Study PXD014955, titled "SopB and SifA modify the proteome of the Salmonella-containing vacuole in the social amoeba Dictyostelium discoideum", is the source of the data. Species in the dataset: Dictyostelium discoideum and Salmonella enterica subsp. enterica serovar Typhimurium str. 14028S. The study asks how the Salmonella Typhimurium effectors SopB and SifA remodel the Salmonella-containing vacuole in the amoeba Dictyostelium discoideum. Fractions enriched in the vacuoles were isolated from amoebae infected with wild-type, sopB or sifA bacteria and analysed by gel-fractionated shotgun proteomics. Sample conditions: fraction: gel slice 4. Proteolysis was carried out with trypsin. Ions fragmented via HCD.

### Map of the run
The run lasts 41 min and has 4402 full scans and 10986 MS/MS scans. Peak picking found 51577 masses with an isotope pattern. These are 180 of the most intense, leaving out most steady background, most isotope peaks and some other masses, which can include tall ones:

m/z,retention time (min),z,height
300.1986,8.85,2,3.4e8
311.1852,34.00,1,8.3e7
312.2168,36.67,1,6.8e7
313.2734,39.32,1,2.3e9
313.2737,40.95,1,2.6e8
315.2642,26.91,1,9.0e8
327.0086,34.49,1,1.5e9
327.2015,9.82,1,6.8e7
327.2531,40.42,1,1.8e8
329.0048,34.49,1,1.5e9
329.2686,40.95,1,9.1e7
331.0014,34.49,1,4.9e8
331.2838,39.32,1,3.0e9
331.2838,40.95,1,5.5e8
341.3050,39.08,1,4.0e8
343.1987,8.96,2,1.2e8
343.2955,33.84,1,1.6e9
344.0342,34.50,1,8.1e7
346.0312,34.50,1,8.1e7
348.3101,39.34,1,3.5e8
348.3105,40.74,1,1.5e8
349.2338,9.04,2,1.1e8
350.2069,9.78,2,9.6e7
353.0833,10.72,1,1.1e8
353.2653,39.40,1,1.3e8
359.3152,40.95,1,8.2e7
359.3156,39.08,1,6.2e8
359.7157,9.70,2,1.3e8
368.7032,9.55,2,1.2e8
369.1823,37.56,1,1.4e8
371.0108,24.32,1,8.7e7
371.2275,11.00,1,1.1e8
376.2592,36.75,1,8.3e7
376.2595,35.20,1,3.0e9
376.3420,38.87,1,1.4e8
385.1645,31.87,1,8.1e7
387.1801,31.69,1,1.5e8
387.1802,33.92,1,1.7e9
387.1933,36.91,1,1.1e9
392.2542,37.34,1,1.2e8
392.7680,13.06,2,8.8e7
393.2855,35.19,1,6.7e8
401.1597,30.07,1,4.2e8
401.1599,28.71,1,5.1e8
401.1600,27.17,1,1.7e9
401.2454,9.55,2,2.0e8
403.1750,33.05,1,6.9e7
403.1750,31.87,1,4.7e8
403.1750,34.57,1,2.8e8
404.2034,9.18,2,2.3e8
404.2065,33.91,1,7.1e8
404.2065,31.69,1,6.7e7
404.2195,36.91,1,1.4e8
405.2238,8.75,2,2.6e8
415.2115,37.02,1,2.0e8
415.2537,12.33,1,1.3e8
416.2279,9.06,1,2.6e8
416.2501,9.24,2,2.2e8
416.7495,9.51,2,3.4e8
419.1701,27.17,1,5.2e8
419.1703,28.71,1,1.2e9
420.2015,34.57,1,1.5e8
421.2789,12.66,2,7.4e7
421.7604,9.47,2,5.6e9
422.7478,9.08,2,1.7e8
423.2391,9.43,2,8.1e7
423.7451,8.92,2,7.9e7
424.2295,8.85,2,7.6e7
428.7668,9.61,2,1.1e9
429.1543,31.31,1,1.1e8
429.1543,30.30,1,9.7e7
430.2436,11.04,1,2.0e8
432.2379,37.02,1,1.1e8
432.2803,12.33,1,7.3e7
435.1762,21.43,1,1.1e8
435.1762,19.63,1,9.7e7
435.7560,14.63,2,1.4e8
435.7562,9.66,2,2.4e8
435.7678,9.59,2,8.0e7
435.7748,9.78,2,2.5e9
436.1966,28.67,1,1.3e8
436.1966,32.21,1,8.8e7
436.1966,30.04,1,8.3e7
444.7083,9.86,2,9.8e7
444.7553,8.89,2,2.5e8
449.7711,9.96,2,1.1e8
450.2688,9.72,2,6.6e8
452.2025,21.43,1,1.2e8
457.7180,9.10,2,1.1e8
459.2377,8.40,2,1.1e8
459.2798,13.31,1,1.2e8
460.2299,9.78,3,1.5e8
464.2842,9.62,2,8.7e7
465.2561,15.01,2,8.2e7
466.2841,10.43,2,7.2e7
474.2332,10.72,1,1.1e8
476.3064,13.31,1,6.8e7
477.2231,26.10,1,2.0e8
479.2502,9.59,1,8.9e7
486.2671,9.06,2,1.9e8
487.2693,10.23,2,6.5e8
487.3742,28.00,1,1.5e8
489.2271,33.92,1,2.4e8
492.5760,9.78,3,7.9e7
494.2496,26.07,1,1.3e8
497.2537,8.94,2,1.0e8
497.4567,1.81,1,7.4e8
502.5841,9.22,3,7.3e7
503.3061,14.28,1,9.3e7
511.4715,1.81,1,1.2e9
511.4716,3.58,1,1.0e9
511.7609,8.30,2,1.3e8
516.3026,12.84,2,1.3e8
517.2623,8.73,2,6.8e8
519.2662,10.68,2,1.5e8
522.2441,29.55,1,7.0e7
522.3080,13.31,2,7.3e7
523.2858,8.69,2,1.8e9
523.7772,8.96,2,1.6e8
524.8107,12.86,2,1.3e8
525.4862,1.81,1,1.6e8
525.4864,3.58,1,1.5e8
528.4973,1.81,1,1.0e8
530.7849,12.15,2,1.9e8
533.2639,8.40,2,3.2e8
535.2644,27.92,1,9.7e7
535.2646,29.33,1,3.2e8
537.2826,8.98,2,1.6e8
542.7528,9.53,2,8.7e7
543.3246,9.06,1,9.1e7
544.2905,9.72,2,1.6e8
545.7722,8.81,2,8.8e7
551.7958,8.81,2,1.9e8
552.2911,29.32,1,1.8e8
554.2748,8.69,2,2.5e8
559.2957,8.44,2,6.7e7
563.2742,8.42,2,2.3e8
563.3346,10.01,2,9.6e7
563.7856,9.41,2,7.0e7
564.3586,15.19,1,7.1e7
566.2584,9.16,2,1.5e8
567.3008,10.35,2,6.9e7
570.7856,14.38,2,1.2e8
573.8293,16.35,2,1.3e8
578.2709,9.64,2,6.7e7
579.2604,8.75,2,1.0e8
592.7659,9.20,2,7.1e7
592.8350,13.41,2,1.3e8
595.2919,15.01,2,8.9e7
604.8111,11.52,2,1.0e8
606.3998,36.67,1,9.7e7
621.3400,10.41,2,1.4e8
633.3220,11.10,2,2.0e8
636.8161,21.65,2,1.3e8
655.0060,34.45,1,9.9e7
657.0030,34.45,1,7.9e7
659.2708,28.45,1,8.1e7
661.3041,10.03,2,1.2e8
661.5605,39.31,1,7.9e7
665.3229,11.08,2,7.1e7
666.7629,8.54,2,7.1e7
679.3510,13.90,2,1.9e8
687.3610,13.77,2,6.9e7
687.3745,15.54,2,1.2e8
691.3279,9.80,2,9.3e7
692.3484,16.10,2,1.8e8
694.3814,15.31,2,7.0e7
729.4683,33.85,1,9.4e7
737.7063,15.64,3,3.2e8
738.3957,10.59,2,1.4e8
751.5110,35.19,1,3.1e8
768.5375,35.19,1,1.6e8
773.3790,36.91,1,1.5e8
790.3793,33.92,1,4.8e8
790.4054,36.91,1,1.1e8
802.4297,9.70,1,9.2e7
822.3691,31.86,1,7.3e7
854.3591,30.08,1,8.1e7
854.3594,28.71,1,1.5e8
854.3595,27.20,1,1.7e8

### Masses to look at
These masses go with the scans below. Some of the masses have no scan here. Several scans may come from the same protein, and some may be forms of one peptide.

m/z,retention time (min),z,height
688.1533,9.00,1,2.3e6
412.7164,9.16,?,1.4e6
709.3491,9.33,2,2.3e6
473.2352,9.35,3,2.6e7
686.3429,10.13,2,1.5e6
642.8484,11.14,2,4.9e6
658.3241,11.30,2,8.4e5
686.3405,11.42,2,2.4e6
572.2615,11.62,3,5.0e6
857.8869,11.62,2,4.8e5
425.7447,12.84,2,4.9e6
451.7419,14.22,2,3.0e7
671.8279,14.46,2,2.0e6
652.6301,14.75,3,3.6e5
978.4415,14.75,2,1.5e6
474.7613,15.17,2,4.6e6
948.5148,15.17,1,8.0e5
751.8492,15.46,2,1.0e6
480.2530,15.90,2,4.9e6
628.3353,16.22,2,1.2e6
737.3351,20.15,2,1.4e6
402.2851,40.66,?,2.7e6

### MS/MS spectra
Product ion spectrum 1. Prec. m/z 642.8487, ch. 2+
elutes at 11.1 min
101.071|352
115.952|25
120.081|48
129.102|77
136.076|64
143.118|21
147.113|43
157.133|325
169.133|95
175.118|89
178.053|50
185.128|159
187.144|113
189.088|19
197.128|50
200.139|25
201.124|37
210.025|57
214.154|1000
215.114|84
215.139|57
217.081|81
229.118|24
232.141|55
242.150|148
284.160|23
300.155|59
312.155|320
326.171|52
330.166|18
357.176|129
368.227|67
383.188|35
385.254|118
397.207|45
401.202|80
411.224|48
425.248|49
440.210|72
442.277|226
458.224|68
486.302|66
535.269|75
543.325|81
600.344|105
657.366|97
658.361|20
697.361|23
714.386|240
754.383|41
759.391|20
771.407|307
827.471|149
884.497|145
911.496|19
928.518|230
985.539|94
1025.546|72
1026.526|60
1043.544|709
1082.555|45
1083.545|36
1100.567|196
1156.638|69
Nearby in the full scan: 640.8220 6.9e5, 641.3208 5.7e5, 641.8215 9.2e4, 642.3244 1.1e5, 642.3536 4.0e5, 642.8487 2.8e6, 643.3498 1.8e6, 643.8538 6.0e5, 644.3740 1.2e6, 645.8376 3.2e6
Match: ALD[Carbamidomethyl]TLNNTPIR (confidence 0.45); or [Carbamidomethyl]-ALDTLNNTPIR (confidence 0.35)
The doubt is over which residue is modified.
Protein: Polyadenylate-binding protein 1-A (pabpc1A, Q54BM2)
Annotated peaks (top candidate): 157.133 [a2] | 714.386 [y6] | 928.518 [y8] | 1100.567 [y9] | 185.128 [b2] | 827.471 [y7] | 357.176 [b3] | 385.254 [y3] | 600.344 [y5] | 175.118 [y1] | 440.210 [b4-H2O] | 458.224 [b4] | 368.227 [y3-NH3] | 486.302 [y4] | 1082.555 [y9-H2O] | 1083.545 [y9-NH3] | 697.361 [y6-NH3] | 911.496 [y8-NH3]

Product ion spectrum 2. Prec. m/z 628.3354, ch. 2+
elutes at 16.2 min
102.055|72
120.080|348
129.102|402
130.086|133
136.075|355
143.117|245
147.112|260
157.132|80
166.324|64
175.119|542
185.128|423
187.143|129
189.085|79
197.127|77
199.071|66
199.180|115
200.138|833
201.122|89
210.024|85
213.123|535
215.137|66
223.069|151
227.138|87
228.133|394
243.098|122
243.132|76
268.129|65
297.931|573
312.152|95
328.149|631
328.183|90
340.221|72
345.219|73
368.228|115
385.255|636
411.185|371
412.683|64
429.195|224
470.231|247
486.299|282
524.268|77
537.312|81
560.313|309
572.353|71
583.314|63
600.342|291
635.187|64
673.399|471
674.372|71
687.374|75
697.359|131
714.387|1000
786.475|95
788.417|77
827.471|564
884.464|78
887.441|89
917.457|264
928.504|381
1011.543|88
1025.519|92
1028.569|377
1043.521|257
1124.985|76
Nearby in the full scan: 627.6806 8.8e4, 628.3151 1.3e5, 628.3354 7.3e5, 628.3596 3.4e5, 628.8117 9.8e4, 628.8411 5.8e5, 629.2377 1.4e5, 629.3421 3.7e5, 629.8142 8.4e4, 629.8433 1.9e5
Match: [Formyl]-ALDTLNNTPIR (confidence 0.90)
Protein: Polyadenylate-binding protein 1-A (pabpc1A, Q54BM2)
Annotated peaks: 714.387 [y6] | 200.138 [internal LN-CO] | 385.255 [y3] | 328.149 [b3] | 827.471 [y7] | 175.119 [y1] | 213.123 [b2] | 185.128 [a2] | 228.133 [internal LN] | 928.504 [y8] | 411.185 [b4-H2O] | 600.342 [y5] | 486.299 [y4] | 429.195 [b4] | 697.359 [y6-NH3] | 187.143 [internal TL-CO] | 368.228 [y3-NH3] | 1025.519 [y9-H2O] | 524.268 [b5-H2O] | 197.127 [internal TL-H2O] | 215.137 [internal TL] | 583.314 [y5-NH3]

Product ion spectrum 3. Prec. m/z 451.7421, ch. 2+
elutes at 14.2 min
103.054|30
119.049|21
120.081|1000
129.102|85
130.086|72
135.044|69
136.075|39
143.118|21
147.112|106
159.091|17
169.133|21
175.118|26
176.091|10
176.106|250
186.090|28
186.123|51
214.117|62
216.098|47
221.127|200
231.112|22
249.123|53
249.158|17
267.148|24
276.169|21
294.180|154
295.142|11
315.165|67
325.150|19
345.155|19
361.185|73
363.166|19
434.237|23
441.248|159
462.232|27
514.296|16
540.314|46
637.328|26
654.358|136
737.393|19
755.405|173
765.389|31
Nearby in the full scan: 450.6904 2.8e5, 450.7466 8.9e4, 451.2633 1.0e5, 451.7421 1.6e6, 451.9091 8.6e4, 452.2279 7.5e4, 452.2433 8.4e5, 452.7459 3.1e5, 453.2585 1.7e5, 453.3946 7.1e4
Match: FTNVFFK (confidence 0.99)
Protein: Polyadenylate-binding protein 1-A (pabpc1A, Q54BM2)
Annotated peaks: 120.081 [immonium F] | 221.127 [a2] | 755.405 [y6] | 441.248 [y3] | 294.180 [y2] | 654.358 [y5] | 147.112 [y1] | 129.102 [y1-H2O] | 361.185 [internal NVF] | 130.086 [y1-NH3] | 315.165 [internal TNV] | 214.117 [internal NV] | 249.123 [b2] | 186.123 [internal NV-CO] | 216.098 [internal TN] | 540.314 [y4] | 462.232 [b4] | 637.328 [y5-NH3] | 267.148 [internal FF-CO] | 434.237 [a4] | 231.112 [b2-H2O] | 276.169 [y2-H2O] | 737.393 [y6-H2O] | 363.166 [b3] | 345.155 [b3-H2O] | 295.142 [internal FF]

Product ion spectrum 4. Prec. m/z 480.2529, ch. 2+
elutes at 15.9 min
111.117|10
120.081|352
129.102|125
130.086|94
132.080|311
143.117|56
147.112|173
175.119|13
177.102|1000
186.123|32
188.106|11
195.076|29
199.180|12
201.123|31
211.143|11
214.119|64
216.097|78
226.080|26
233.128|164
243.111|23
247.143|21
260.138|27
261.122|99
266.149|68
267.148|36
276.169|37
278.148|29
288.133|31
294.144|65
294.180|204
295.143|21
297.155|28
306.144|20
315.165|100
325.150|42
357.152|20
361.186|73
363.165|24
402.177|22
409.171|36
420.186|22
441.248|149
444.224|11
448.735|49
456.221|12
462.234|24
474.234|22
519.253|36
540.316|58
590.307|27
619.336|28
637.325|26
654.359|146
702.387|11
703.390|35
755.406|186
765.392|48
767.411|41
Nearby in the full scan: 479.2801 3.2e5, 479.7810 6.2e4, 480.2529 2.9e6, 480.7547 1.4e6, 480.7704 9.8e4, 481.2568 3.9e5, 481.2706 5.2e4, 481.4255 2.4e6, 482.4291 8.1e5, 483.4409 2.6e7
Against scan 3, the neutral mass is about 57.02 Da heavier. Shared peaks include that scan's y1, y2, y3, y4, y5 and y6. Moved by the same mass: scan 3's b2 to 306.144, b3 to 420.186, b4 to 519.253.
Match: [Carbamidomethyl]-FTNVFFK (confidence 0.85)
Protein: Polyadenylate-binding protein 1-A (pabpc1A, Q54BM2)
Annotated peaks: 177.102 [a1] | 120.081 [immonium F] | 294.180 [y2] | 755.406 [y6] | 147.112 [y1] | 441.248 [y3] | 654.359 [y5] | 129.102 [y1-H2O] | 315.165 [internal TNV] | 130.086 [y1-NH3] | 216.097 [internal TN] | 361.186 [internal NVF] | 214.119 [internal NV] | 540.316 [y4] | 276.169 [y2-H2O] | 267.148 [internal FF-CO] | 519.253 [b4] | 186.123 [internal NV-CO] | 288.133 [b2-H2O] | 278.148 [a2] | 297.155 [internal TNV-H2O] | 462.234 [internal TNVF] | 402.177 [b3-H2O] | 420.186 [b3] | 295.143 [internal FF] | 247.143 [internal VF] | 306.144 [b2]

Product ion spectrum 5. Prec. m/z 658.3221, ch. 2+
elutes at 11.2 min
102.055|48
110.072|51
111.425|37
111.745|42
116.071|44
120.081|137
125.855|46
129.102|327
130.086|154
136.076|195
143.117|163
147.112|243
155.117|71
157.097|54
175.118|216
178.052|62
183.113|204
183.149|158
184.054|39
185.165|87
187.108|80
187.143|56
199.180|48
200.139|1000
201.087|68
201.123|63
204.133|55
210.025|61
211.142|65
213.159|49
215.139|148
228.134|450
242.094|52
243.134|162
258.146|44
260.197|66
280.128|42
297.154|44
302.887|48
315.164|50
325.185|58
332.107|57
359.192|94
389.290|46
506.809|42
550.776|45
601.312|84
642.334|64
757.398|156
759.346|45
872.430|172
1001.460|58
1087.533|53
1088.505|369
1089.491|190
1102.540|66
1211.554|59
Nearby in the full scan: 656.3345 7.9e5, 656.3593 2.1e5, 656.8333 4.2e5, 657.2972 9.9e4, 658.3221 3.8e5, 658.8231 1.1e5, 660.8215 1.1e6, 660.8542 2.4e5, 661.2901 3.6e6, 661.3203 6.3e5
Match: NLSEDVGPDQ[Deamidated]LK (confidence 0.95)
Protein: Polyadenylate-binding protein 1-A (pabpc1A, Q54BM2)
Annotated peaks: 200.139 [a2] | 228.134 [b2] | 1088.505 [y10] | 129.102 [y1-H2O] | 147.112 [y1] | 183.113 [internal LS-H2O] | 872.430 [y8] | 243.134 [internal Q[Deamidated]L] | 757.398 [y7] | 130.086 [y1-NH3] | 215.139 [internal Q[Deamidated]L-CO] | 601.312 [y5] | 260.197 [y2] | 201.123 [internal LS] | 1001.460 [y9] | 332.107 [internal SED] | 157.097 [internal VG] | 315.164 [b3] | 102.055 [immonium E] | 297.154 [b3-H2O]

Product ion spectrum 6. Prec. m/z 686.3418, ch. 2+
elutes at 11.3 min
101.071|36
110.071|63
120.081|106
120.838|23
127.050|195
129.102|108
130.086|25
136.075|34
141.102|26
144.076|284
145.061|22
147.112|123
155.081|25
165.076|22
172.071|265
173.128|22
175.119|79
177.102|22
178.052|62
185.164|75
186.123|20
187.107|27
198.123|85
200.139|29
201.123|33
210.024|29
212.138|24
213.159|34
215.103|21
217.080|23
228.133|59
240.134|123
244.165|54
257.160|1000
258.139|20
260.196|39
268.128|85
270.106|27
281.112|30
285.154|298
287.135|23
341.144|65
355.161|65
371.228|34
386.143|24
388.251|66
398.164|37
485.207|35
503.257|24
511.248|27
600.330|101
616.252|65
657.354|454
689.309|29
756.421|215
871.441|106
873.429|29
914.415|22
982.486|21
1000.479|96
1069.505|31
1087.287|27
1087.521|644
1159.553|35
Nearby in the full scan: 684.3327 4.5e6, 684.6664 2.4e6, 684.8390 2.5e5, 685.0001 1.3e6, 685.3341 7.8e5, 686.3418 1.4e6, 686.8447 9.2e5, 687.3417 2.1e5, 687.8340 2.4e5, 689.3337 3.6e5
Against scan 5, the neutral mass is about 56.04 Da heavier. Recurring here: scan 5's y1 and y2. Moved by the same mass: scan 5's y5 to 657.354 (y6 here).
Match: [Carbamidomethyl]-NLSEDVGPDQLK (confidence 0.85)
Protein: Polyadenylate-binding protein 1-A (pabpc1A, Q54BM2)
Annotated peaks: 257.160 [a2] | 1087.521 [y10] | 657.354 [y6] | 285.154 [b2] | 144.076 [a1] | 172.071 [b1] | 756.421 [y7] | 147.112 [y1] | 129.102 [y1-H2O] | 871.441 [y8] | 600.330 [y5] | 1000.479 [y9] | 268.128 [b2-NH3] | 388.251 [y3] | 355.161 [b3-NH3] | 341.144 [internal PDQ] | 616.252 [b5] | 260.196 [y2] | 398.164 [internal GPDQ] | 101.071 [immonium Q] | 371.228 [y3-NH3] | 201.123 [internal LS] | 1069.505 [y10-H2O] | 187.107 [internal DV-CO] | 270.106 [internal GPD] | 155.081 [internal GP] | 130.086 [y1-NH3] | 217.080 [internal SE] | 173.128 [internal LS-CO] | 215.103 [internal DV] | 982.486 [y9-H2O]

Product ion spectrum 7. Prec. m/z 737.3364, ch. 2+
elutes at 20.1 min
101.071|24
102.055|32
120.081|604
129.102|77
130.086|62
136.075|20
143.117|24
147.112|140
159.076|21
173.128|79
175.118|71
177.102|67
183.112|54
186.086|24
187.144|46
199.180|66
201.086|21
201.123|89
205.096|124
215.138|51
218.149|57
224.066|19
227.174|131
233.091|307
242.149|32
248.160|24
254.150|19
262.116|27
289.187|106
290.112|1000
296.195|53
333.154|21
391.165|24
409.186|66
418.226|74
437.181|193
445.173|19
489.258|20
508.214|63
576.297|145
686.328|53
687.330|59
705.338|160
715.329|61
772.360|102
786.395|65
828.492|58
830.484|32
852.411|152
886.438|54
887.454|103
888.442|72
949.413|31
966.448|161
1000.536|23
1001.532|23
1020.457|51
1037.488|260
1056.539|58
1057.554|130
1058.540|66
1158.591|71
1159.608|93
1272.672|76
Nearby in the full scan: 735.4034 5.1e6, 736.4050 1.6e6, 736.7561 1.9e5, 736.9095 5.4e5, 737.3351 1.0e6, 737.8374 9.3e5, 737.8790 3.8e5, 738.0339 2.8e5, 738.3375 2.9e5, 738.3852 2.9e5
Match: [Formyl]-GFGFANFESAEAAK (confidence 0.90)
Protein: Polyadenylate-binding protein 1-A (pabpc1A, Q54BM2)
Annotated peaks: 290.112 [b3] | 120.081 [immonium F] | 233.091 [b2] | 1037.488 [y10] | 437.181 [b4] | 966.448 [y9] | 705.338 [y7] | 852.411 [y8] | 576.297 [y6] | 147.112 [y1] | 205.096 [a2] | 289.187 [y3] | 201.123 [y2-NH3] | 129.102 [y1-H2O] | 418.226 [y4] | 409.186 [a4] | 508.214 [b5] | 130.086 [y1-NH3] | 687.330 [y7-H2O] | 218.149 [y2] | 1020.457 [y10-NH3] | 102.055 [immonium E] | 262.116 [a3] | 186.086 [internal AN] | 201.086 [internal AE] | 159.076 [internal SA] | 333.154 [internal FAN]

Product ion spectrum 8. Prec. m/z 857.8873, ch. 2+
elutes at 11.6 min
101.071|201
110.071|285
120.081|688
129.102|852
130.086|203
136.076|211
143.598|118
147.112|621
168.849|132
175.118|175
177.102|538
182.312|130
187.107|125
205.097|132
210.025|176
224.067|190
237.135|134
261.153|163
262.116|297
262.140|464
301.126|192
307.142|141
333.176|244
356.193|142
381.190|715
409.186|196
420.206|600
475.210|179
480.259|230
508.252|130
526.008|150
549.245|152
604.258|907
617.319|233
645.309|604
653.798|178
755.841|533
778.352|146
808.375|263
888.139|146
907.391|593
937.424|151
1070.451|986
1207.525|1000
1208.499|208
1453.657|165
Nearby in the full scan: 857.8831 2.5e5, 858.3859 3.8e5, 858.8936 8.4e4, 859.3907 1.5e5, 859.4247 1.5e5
Match: GFGFVHYETQESADK (confidence 0.99)
Protein: Polyadenylate-binding protein 1-A (pabpc1A, Q54BM2)
Annotated peaks: 1207.525 [y10] | 1070.451 [y9] | 604.258 [y10^2+] | 129.102 [y1-H2O] | 381.190 [a4] | 120.081 [immonium F] | 147.112 [y1] | 645.309 [b6] | 420.206 [y4] | 907.391 [y8] | 177.102 [a2] | 755.841 [y13^2+] | 262.140 [y2] | 262.116 [b3] | 110.071 [immonium H] | 808.375 [b7] | 333.176 [y3] | 617.319 [a6] | 480.259 [a5] | 136.076 [immonium Y] | 130.086 [y1-NH3] | 101.071 [immonium Q] | 409.186 [b4] | 301.126 [internal HY] | 653.798 [y11^2+] | 1453.657 [b13] | 549.245 [y5] | 937.424 [b8] | 778.352 [y7] | 237.135 [internal VH] | 205.097 [b2] | 508.252 [b5]

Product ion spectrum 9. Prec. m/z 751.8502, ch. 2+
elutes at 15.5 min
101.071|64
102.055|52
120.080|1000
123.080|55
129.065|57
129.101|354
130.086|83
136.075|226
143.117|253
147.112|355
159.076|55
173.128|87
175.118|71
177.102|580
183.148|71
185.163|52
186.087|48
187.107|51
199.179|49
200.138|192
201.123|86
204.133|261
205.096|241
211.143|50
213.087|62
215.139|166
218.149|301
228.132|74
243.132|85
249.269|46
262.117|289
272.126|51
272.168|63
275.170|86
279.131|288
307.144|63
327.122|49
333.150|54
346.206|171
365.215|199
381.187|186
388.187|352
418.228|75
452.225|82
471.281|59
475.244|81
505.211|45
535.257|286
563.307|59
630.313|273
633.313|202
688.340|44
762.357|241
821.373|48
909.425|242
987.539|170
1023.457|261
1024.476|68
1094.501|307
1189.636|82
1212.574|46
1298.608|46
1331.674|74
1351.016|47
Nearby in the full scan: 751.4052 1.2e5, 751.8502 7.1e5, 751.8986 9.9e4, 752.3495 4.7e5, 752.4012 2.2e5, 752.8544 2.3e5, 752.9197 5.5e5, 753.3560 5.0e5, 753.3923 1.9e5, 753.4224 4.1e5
Match: GFGFANFESAE[Carbamidomethyl]AAK (confidence 0.30)
Protein: Polyadenylate-binding protein 1-A (pabpc1A, Q54BM2), if the peptide is right
Annotated peaks: 120.080 [immonium F] | 177.102 [a2] | 147.112 [y1] | 129.101 [y1-H2O] | 1094.501 [y10] | 218.149 [y2] | 262.117 [b3] | 1023.457 [y9] | 909.425 [y8] | 762.357 [y7] | 205.096 [b2] | 633.313 [y6] | 200.138 [y2-H2O] | 201.123 [y2-NH3] | 130.086 [y1-NH3] | 475.244 [y4] | 159.076 [internal SA] | 102.055 [immonium E] | 186.087 [internal AN] | 1298.608 [y12]

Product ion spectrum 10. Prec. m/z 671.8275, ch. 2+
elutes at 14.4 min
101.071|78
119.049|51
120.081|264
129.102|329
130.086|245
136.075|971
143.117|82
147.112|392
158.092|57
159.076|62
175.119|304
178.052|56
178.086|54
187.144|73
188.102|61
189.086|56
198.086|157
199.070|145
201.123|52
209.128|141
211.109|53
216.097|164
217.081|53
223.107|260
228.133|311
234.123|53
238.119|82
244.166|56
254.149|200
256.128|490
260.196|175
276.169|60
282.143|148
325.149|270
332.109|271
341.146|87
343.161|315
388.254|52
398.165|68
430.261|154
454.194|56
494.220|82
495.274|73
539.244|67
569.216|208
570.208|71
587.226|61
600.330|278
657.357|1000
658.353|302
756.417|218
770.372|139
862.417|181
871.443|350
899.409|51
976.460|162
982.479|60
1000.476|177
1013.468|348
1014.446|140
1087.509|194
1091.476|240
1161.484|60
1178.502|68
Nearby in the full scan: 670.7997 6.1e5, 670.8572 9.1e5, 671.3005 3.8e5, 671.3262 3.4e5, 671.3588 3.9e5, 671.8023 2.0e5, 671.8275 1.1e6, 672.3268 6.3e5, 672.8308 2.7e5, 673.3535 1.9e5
Compared with scan 6, the neutral mass is about 29.03 Da lighter. Shared peaks include scan 6's y2, y3, y5, y6, y7, y8, y9 and y10. Shifted by that mass: scan 6's b2 to 256.128, b5 to 587.226.
Match: [Formyl]-NLSEDVGPDQLK (confidence 0.85)
Protein: Polyadenylate-binding protein 1-A (pabpc1A, Q54BM2)
Annotated peaks: 657.357 [y6] | 256.128 [b2] | 147.112 [y1] | 871.443 [y8] | 129.102 [y1-H2O] | 343.161 [b3] | 228.133 [a2] | 600.330 [y5] | 332.109 [internal SED] | 325.149 [b3-H2O] | 130.086 [y1-NH3] | 756.417 [y7] | 569.216 [b5-H2O] | 254.149 [internal VGP] | 1087.509 [y10] | 1000.476 [y9] | 260.196 [y2] | 199.070 [internal SE-H2O] | 341.146 [internal PDQ] | 238.119 [b2-H2O] | 101.071 [immonium Q] | 570.208 [b5-NH3] | 398.165 [internal GPDQ] | 1178.502 [b11-H2O] | 587.226 [b5] | 982.479 [y9-H2O] | 189.086 [internal SE-CO] | 454.194 [b4-H2O] | 217.081 [internal SE] | 388.254 [y3] | 201.123 [internal LS]

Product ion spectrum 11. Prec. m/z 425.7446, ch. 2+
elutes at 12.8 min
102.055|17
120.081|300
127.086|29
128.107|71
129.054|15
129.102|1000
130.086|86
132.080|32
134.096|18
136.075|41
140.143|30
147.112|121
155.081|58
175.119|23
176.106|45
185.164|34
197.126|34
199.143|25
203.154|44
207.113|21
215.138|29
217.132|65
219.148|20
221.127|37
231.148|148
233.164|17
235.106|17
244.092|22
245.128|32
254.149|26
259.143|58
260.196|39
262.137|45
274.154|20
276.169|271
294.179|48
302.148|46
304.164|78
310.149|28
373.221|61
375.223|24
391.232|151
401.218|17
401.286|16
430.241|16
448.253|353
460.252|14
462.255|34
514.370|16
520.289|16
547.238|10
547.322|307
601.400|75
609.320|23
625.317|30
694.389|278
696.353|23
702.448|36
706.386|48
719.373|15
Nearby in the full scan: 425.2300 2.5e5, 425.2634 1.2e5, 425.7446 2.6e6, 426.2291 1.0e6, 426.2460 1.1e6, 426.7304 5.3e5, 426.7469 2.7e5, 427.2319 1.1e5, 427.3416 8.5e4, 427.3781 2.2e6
Match: [Carbamidomethyl]-VFVGPFK (confidence 0.90)
Protein: Polyadenylate-binding protein 1-A (pabpc1A, Q54BM2)
Annotated peaks: 129.102 [a1] | 448.253 [y4] | 547.322 [y5] | 120.081 [immonium F] | 694.389 [y6] | 276.169 [a2] | 391.232 [y3] | 147.112 [y1] | 130.086 [y1-NH3] | 304.164 [b2] | 217.132 [internal PF-CO] | 373.221 [y3-H2O] | 155.081 [internal GP] | 294.179 [y2] | 302.148 [internal GPF] | 245.128 [internal PF] | 127.086 [internal GP-CO] | 254.149 [internal VGP] | 401.218 [internal FVGP] | 430.241 [y4-H2O] | 460.252 [b4]

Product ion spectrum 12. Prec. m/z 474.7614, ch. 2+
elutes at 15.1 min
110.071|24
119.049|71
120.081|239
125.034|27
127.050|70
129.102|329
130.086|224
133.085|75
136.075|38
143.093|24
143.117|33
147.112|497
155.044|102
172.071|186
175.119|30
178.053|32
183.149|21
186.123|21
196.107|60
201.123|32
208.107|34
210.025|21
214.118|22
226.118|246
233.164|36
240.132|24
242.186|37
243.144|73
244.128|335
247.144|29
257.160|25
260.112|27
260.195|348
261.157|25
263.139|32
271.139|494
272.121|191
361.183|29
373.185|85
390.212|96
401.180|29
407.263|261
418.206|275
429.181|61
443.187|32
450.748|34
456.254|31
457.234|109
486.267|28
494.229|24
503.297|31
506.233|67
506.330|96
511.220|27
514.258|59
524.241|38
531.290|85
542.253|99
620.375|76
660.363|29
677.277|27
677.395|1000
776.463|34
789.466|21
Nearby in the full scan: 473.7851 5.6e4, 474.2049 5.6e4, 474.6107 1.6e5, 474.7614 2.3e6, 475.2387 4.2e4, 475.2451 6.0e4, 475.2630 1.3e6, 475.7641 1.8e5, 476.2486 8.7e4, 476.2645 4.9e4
Match: [Formyl]-SGVGNVFIK (confidence 0.85); or S[Formyl]GVGNVFIK (confidence 0.05)
The doubt is over which residue is modified.
Protein: Polyadenylate-binding protein 1-A (pabpc1A, Q54BM2)
Annotated peaks (top candidate): 677.395 [y6] | 147.112 [y1] | 271.139 [internal VGN] | 260.195 [y2] | 244.128 [a3] | 129.102 [y1-H2O] | 418.206 [internal GNVF] | 407.263 [y3] | 120.081 [immonium F] | 130.086 [y1-NH3] | 272.121 [b3] | 172.071 [internal GN] | 155.044 [b2-H2O] | 542.253 [b6] | 506.330 [y4] | 620.375 [y5] | 514.258 [a6] | 524.241 [b6-H2O] | 242.186 [y2-H2O] | 233.164 [internal FI-CO] | 776.463 [y7] | 443.187 [b5] | 361.183 [internal NVF] | 247.144 [internal VF] | 660.363 [y6-NH3] | 261.157 [internal FI] | 214.118 [internal NV] | 186.123 [internal NV-CO]

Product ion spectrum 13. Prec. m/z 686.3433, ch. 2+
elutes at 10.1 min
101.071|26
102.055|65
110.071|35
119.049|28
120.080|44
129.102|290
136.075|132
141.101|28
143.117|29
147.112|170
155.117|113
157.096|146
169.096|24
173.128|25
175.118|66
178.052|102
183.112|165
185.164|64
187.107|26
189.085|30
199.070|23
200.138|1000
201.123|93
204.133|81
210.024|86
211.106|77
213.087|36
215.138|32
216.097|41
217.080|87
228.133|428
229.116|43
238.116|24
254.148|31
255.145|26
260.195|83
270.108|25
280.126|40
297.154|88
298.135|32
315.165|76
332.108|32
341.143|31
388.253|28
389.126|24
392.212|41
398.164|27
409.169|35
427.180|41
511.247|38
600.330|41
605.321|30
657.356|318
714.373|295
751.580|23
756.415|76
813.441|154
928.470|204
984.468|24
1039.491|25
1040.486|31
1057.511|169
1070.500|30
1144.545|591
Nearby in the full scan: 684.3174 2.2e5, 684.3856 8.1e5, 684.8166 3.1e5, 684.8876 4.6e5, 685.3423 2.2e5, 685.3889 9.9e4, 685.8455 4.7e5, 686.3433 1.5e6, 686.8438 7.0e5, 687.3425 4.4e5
Same precursor as scan 6. A modification may sit on another residue here, which would move the fragments between the two sites. Recurring here: that scan's y1, y2 and y3.
Match: NLSEDVGPD[Carbamidomethyl]QLK (confidence 0.65); or NLSED[Carbamidomethyl]VGPDQLK (confidence 0.10)
The doubt is over which residue is modified.
Protein: Polyadenylate-binding protein 1-A (pabpc1A, Q54BM2), if the peptide is right
Annotated peaks (top candidate): 200.138 [a2] | 1144.545 [y10] | 228.133 [b2] | 657.356 [y5] | 714.373 [y6] | 129.102 [y1-H2O] | 928.470 [y8] | 147.112 [y1] | 1057.511 [y9] | 183.112 [internal LS-H2O] | 813.441 [y7] | 157.096 [internal VG] | 201.123 [internal LS] | 297.154 [b3-H2O] | 217.080 [internal SE] | 260.195 [y2] | 211.106 [b2-NH3] | 315.165 [b3] | 102.055 [immonium E] | 427.180 [b4-NH3] | 511.247 [internal PD[Carbamidomethyl]QL] | 298.135 [b3-NH3] | 332.108 [internal SED] | 1040.486 [y9-NH3] | 254.148 [internal VGP] | 189.085 [internal SE-CO] | 388.253 [y3] | 398.164 [internal PD[Carbamidomethyl]Q] | 101.071 [immonium Q] | 1039.491 [y9-H2O] | 270.108 [internal PD[Carbamidomethyl]] | 173.128 [internal LS-CO] | 199.070 [internal SE-H2O]

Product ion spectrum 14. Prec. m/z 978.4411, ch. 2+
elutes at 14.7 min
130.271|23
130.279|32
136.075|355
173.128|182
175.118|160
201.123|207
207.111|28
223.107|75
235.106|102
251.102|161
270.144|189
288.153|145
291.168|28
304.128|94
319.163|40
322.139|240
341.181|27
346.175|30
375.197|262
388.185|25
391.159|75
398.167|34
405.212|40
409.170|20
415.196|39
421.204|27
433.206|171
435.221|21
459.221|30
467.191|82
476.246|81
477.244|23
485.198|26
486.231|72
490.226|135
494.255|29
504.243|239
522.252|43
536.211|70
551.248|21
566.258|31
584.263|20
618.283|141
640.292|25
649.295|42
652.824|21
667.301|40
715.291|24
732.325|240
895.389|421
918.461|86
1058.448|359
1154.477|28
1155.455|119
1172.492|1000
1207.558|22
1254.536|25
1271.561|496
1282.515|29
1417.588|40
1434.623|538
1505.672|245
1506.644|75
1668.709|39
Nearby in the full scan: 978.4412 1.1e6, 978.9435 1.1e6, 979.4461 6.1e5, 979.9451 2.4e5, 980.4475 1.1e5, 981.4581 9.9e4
Match: SLSYAYVNYYNGADAER (confidence 0.99)
Protein: Polyadenylate-binding protein 1-A (pabpc1A, Q54BM2)
Annotated peaks: 1172.492 [y10] | 1434.623 [y12] | 1271.561 [y11] | 895.389 [y8] | 1058.448 [y9] | 136.075 [immonium Y] | 375.197 [y3] | 1505.672 [y13] | 322.139 [internal SYA] | 732.325 [y7] | 504.243 [b5-H2O] | 201.123 [b2] | 270.144 [b3-H2O] | 173.128 [a2] | 433.206 [b4-H2O] | 251.102 [internal SY] | 175.118 [y1] | 288.153 [b3] | 618.283 [y6] | 490.226 [y4] | 1155.455 [y10-NH3] | 235.106 [internal YA] | 304.128 [internal SYA-H2O] | 223.107 [internal SY-CO] | 522.252 [b5] | 1417.588 [y12-NH3] | 667.301 [b6-H2O] | 1668.709 [y14] | 398.167 [internal YAY] | 494.255 [a5] | 1154.477 [y10-H2O] | 207.111 [internal YA-CO] | 485.198 [internal SYAY] | 1254.536 [y11-NH3] | 715.291 [y7-NH3] | 435.221 [internal LSYA]

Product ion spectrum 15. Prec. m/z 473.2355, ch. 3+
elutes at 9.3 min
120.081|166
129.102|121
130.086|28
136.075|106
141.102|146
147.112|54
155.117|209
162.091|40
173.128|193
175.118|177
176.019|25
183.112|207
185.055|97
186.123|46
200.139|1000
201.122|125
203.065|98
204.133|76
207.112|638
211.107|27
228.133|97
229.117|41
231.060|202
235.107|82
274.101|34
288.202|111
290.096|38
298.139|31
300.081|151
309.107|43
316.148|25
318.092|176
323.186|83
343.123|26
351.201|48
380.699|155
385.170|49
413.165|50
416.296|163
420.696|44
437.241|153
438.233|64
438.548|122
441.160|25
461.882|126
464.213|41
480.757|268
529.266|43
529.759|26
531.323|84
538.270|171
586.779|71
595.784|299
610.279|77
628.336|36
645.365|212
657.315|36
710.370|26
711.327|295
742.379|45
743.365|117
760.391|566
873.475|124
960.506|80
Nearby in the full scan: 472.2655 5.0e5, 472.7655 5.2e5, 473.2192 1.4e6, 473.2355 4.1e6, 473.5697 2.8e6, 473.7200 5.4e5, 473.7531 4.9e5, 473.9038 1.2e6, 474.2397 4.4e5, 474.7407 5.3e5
Match: NIDDSIDNDKLR (confidence 0.99)
Protein: Polyadenylate-binding protein 1-A (pabpc1A, Q54BM2)
Annotated peaks: 200.139 [a2] | 760.391 [y6] | 595.784 [y10^2+] | 480.757 [y8^2+] | 645.365 [y5] | 183.112 [internal SI-H2O] | 231.060 [internal DD] | 173.128 [internal SI-CO] | 175.118 [y1] | 318.092 [internal DDS] | 538.270 [y9^2+] | 416.296 [y3] | 380.699 [y6^2+] | 437.241 [y7^2+] | 300.081 [internal DDS-H2O] | 201.122 [internal SI] | 873.475 [y7] | 743.365 [y6-NH3] | 288.202 [y2] | 203.065 [internal DS] | 185.055 [internal DS-H2O] | 228.133 [b2] | 531.323 [y4] | 323.186 [y5^2+] | 960.506 [y8] | 586.779 [y10-H2O^2+] | 742.379 [y6-H2O] | 529.266 [y9-H2O^2+] | 229.117 [internal ID] | 628.336 [y5-NH3] | 298.139 [internal DSI-H2O] | 211.107 [b2-NH3] | 529.759 [y9-NH3^2+] | 441.160 [b4-NH3] | 316.148 [internal DSI]

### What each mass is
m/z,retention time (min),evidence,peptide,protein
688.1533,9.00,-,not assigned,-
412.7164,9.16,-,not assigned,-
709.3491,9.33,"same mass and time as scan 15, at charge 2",NIDDSIDNDKLR,pabpc1A
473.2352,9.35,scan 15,NIDDSIDNDKLR,pabpc1A
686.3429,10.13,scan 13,NLSEDVGPD[Carbamidomethyl]QLK (uncertain),"pabpc1A, if the peptide is right"
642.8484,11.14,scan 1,ALD[Carbamidomethyl]TLNNTPIR (site uncertain),pabpc1A
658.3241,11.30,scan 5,NLSEDVGPDQ[Deamidated]LK,pabpc1A
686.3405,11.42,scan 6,[Carbamidomethyl]-NLSEDVGPDQLK,pabpc1A
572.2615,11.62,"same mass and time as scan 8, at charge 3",GFGFVHYETQESADK,pabpc1A
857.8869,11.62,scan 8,GFGFVHYETQESADK,pabpc1A
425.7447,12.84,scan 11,[Carbamidomethyl]-VFVGPFK,pabpc1A
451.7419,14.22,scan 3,FTNVFFK,pabpc1A
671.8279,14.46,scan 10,[Formyl]-NLSEDVGPDQLK,pabpc1A
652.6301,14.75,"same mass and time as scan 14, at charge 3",SLSYAYVNYYNGADAER,pabpc1A
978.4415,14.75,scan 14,SLSYAYVNYYNGADAER,pabpc1A
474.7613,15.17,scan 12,[Formyl]-SGVGNVFIK (site uncertain),pabpc1A
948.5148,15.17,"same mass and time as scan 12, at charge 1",[Formyl]-SGVGNVFIK (site uncertain),pabpc1A
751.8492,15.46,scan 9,GFGFANFESAE[Carbamidomethyl]AAK (only a guess),"pabpc1A, if the peptide is right"
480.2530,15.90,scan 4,[Carbamidomethyl]-FTNVFFK,pabpc1A
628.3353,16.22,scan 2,[Formyl]-ALDTLNNTPIR,pabpc1A
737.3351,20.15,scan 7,[Formyl]-GFGFANFESAEAAK,pabpc1A
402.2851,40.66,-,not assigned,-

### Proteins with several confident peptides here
- Scans 1, 2, 3, 4, 5, 6, 7, 8, 10, 11, 12, 14 and 15: 9 peptides of Polyadenylate-binding protein 1-A (pabpc1A, Q54BM2). These scans cover residues 50-77, 95-103, 139-153, 168-174, 187-205, 229-242 and 290-301 of its 565 residues. Scans 9 and 13 may belong here too.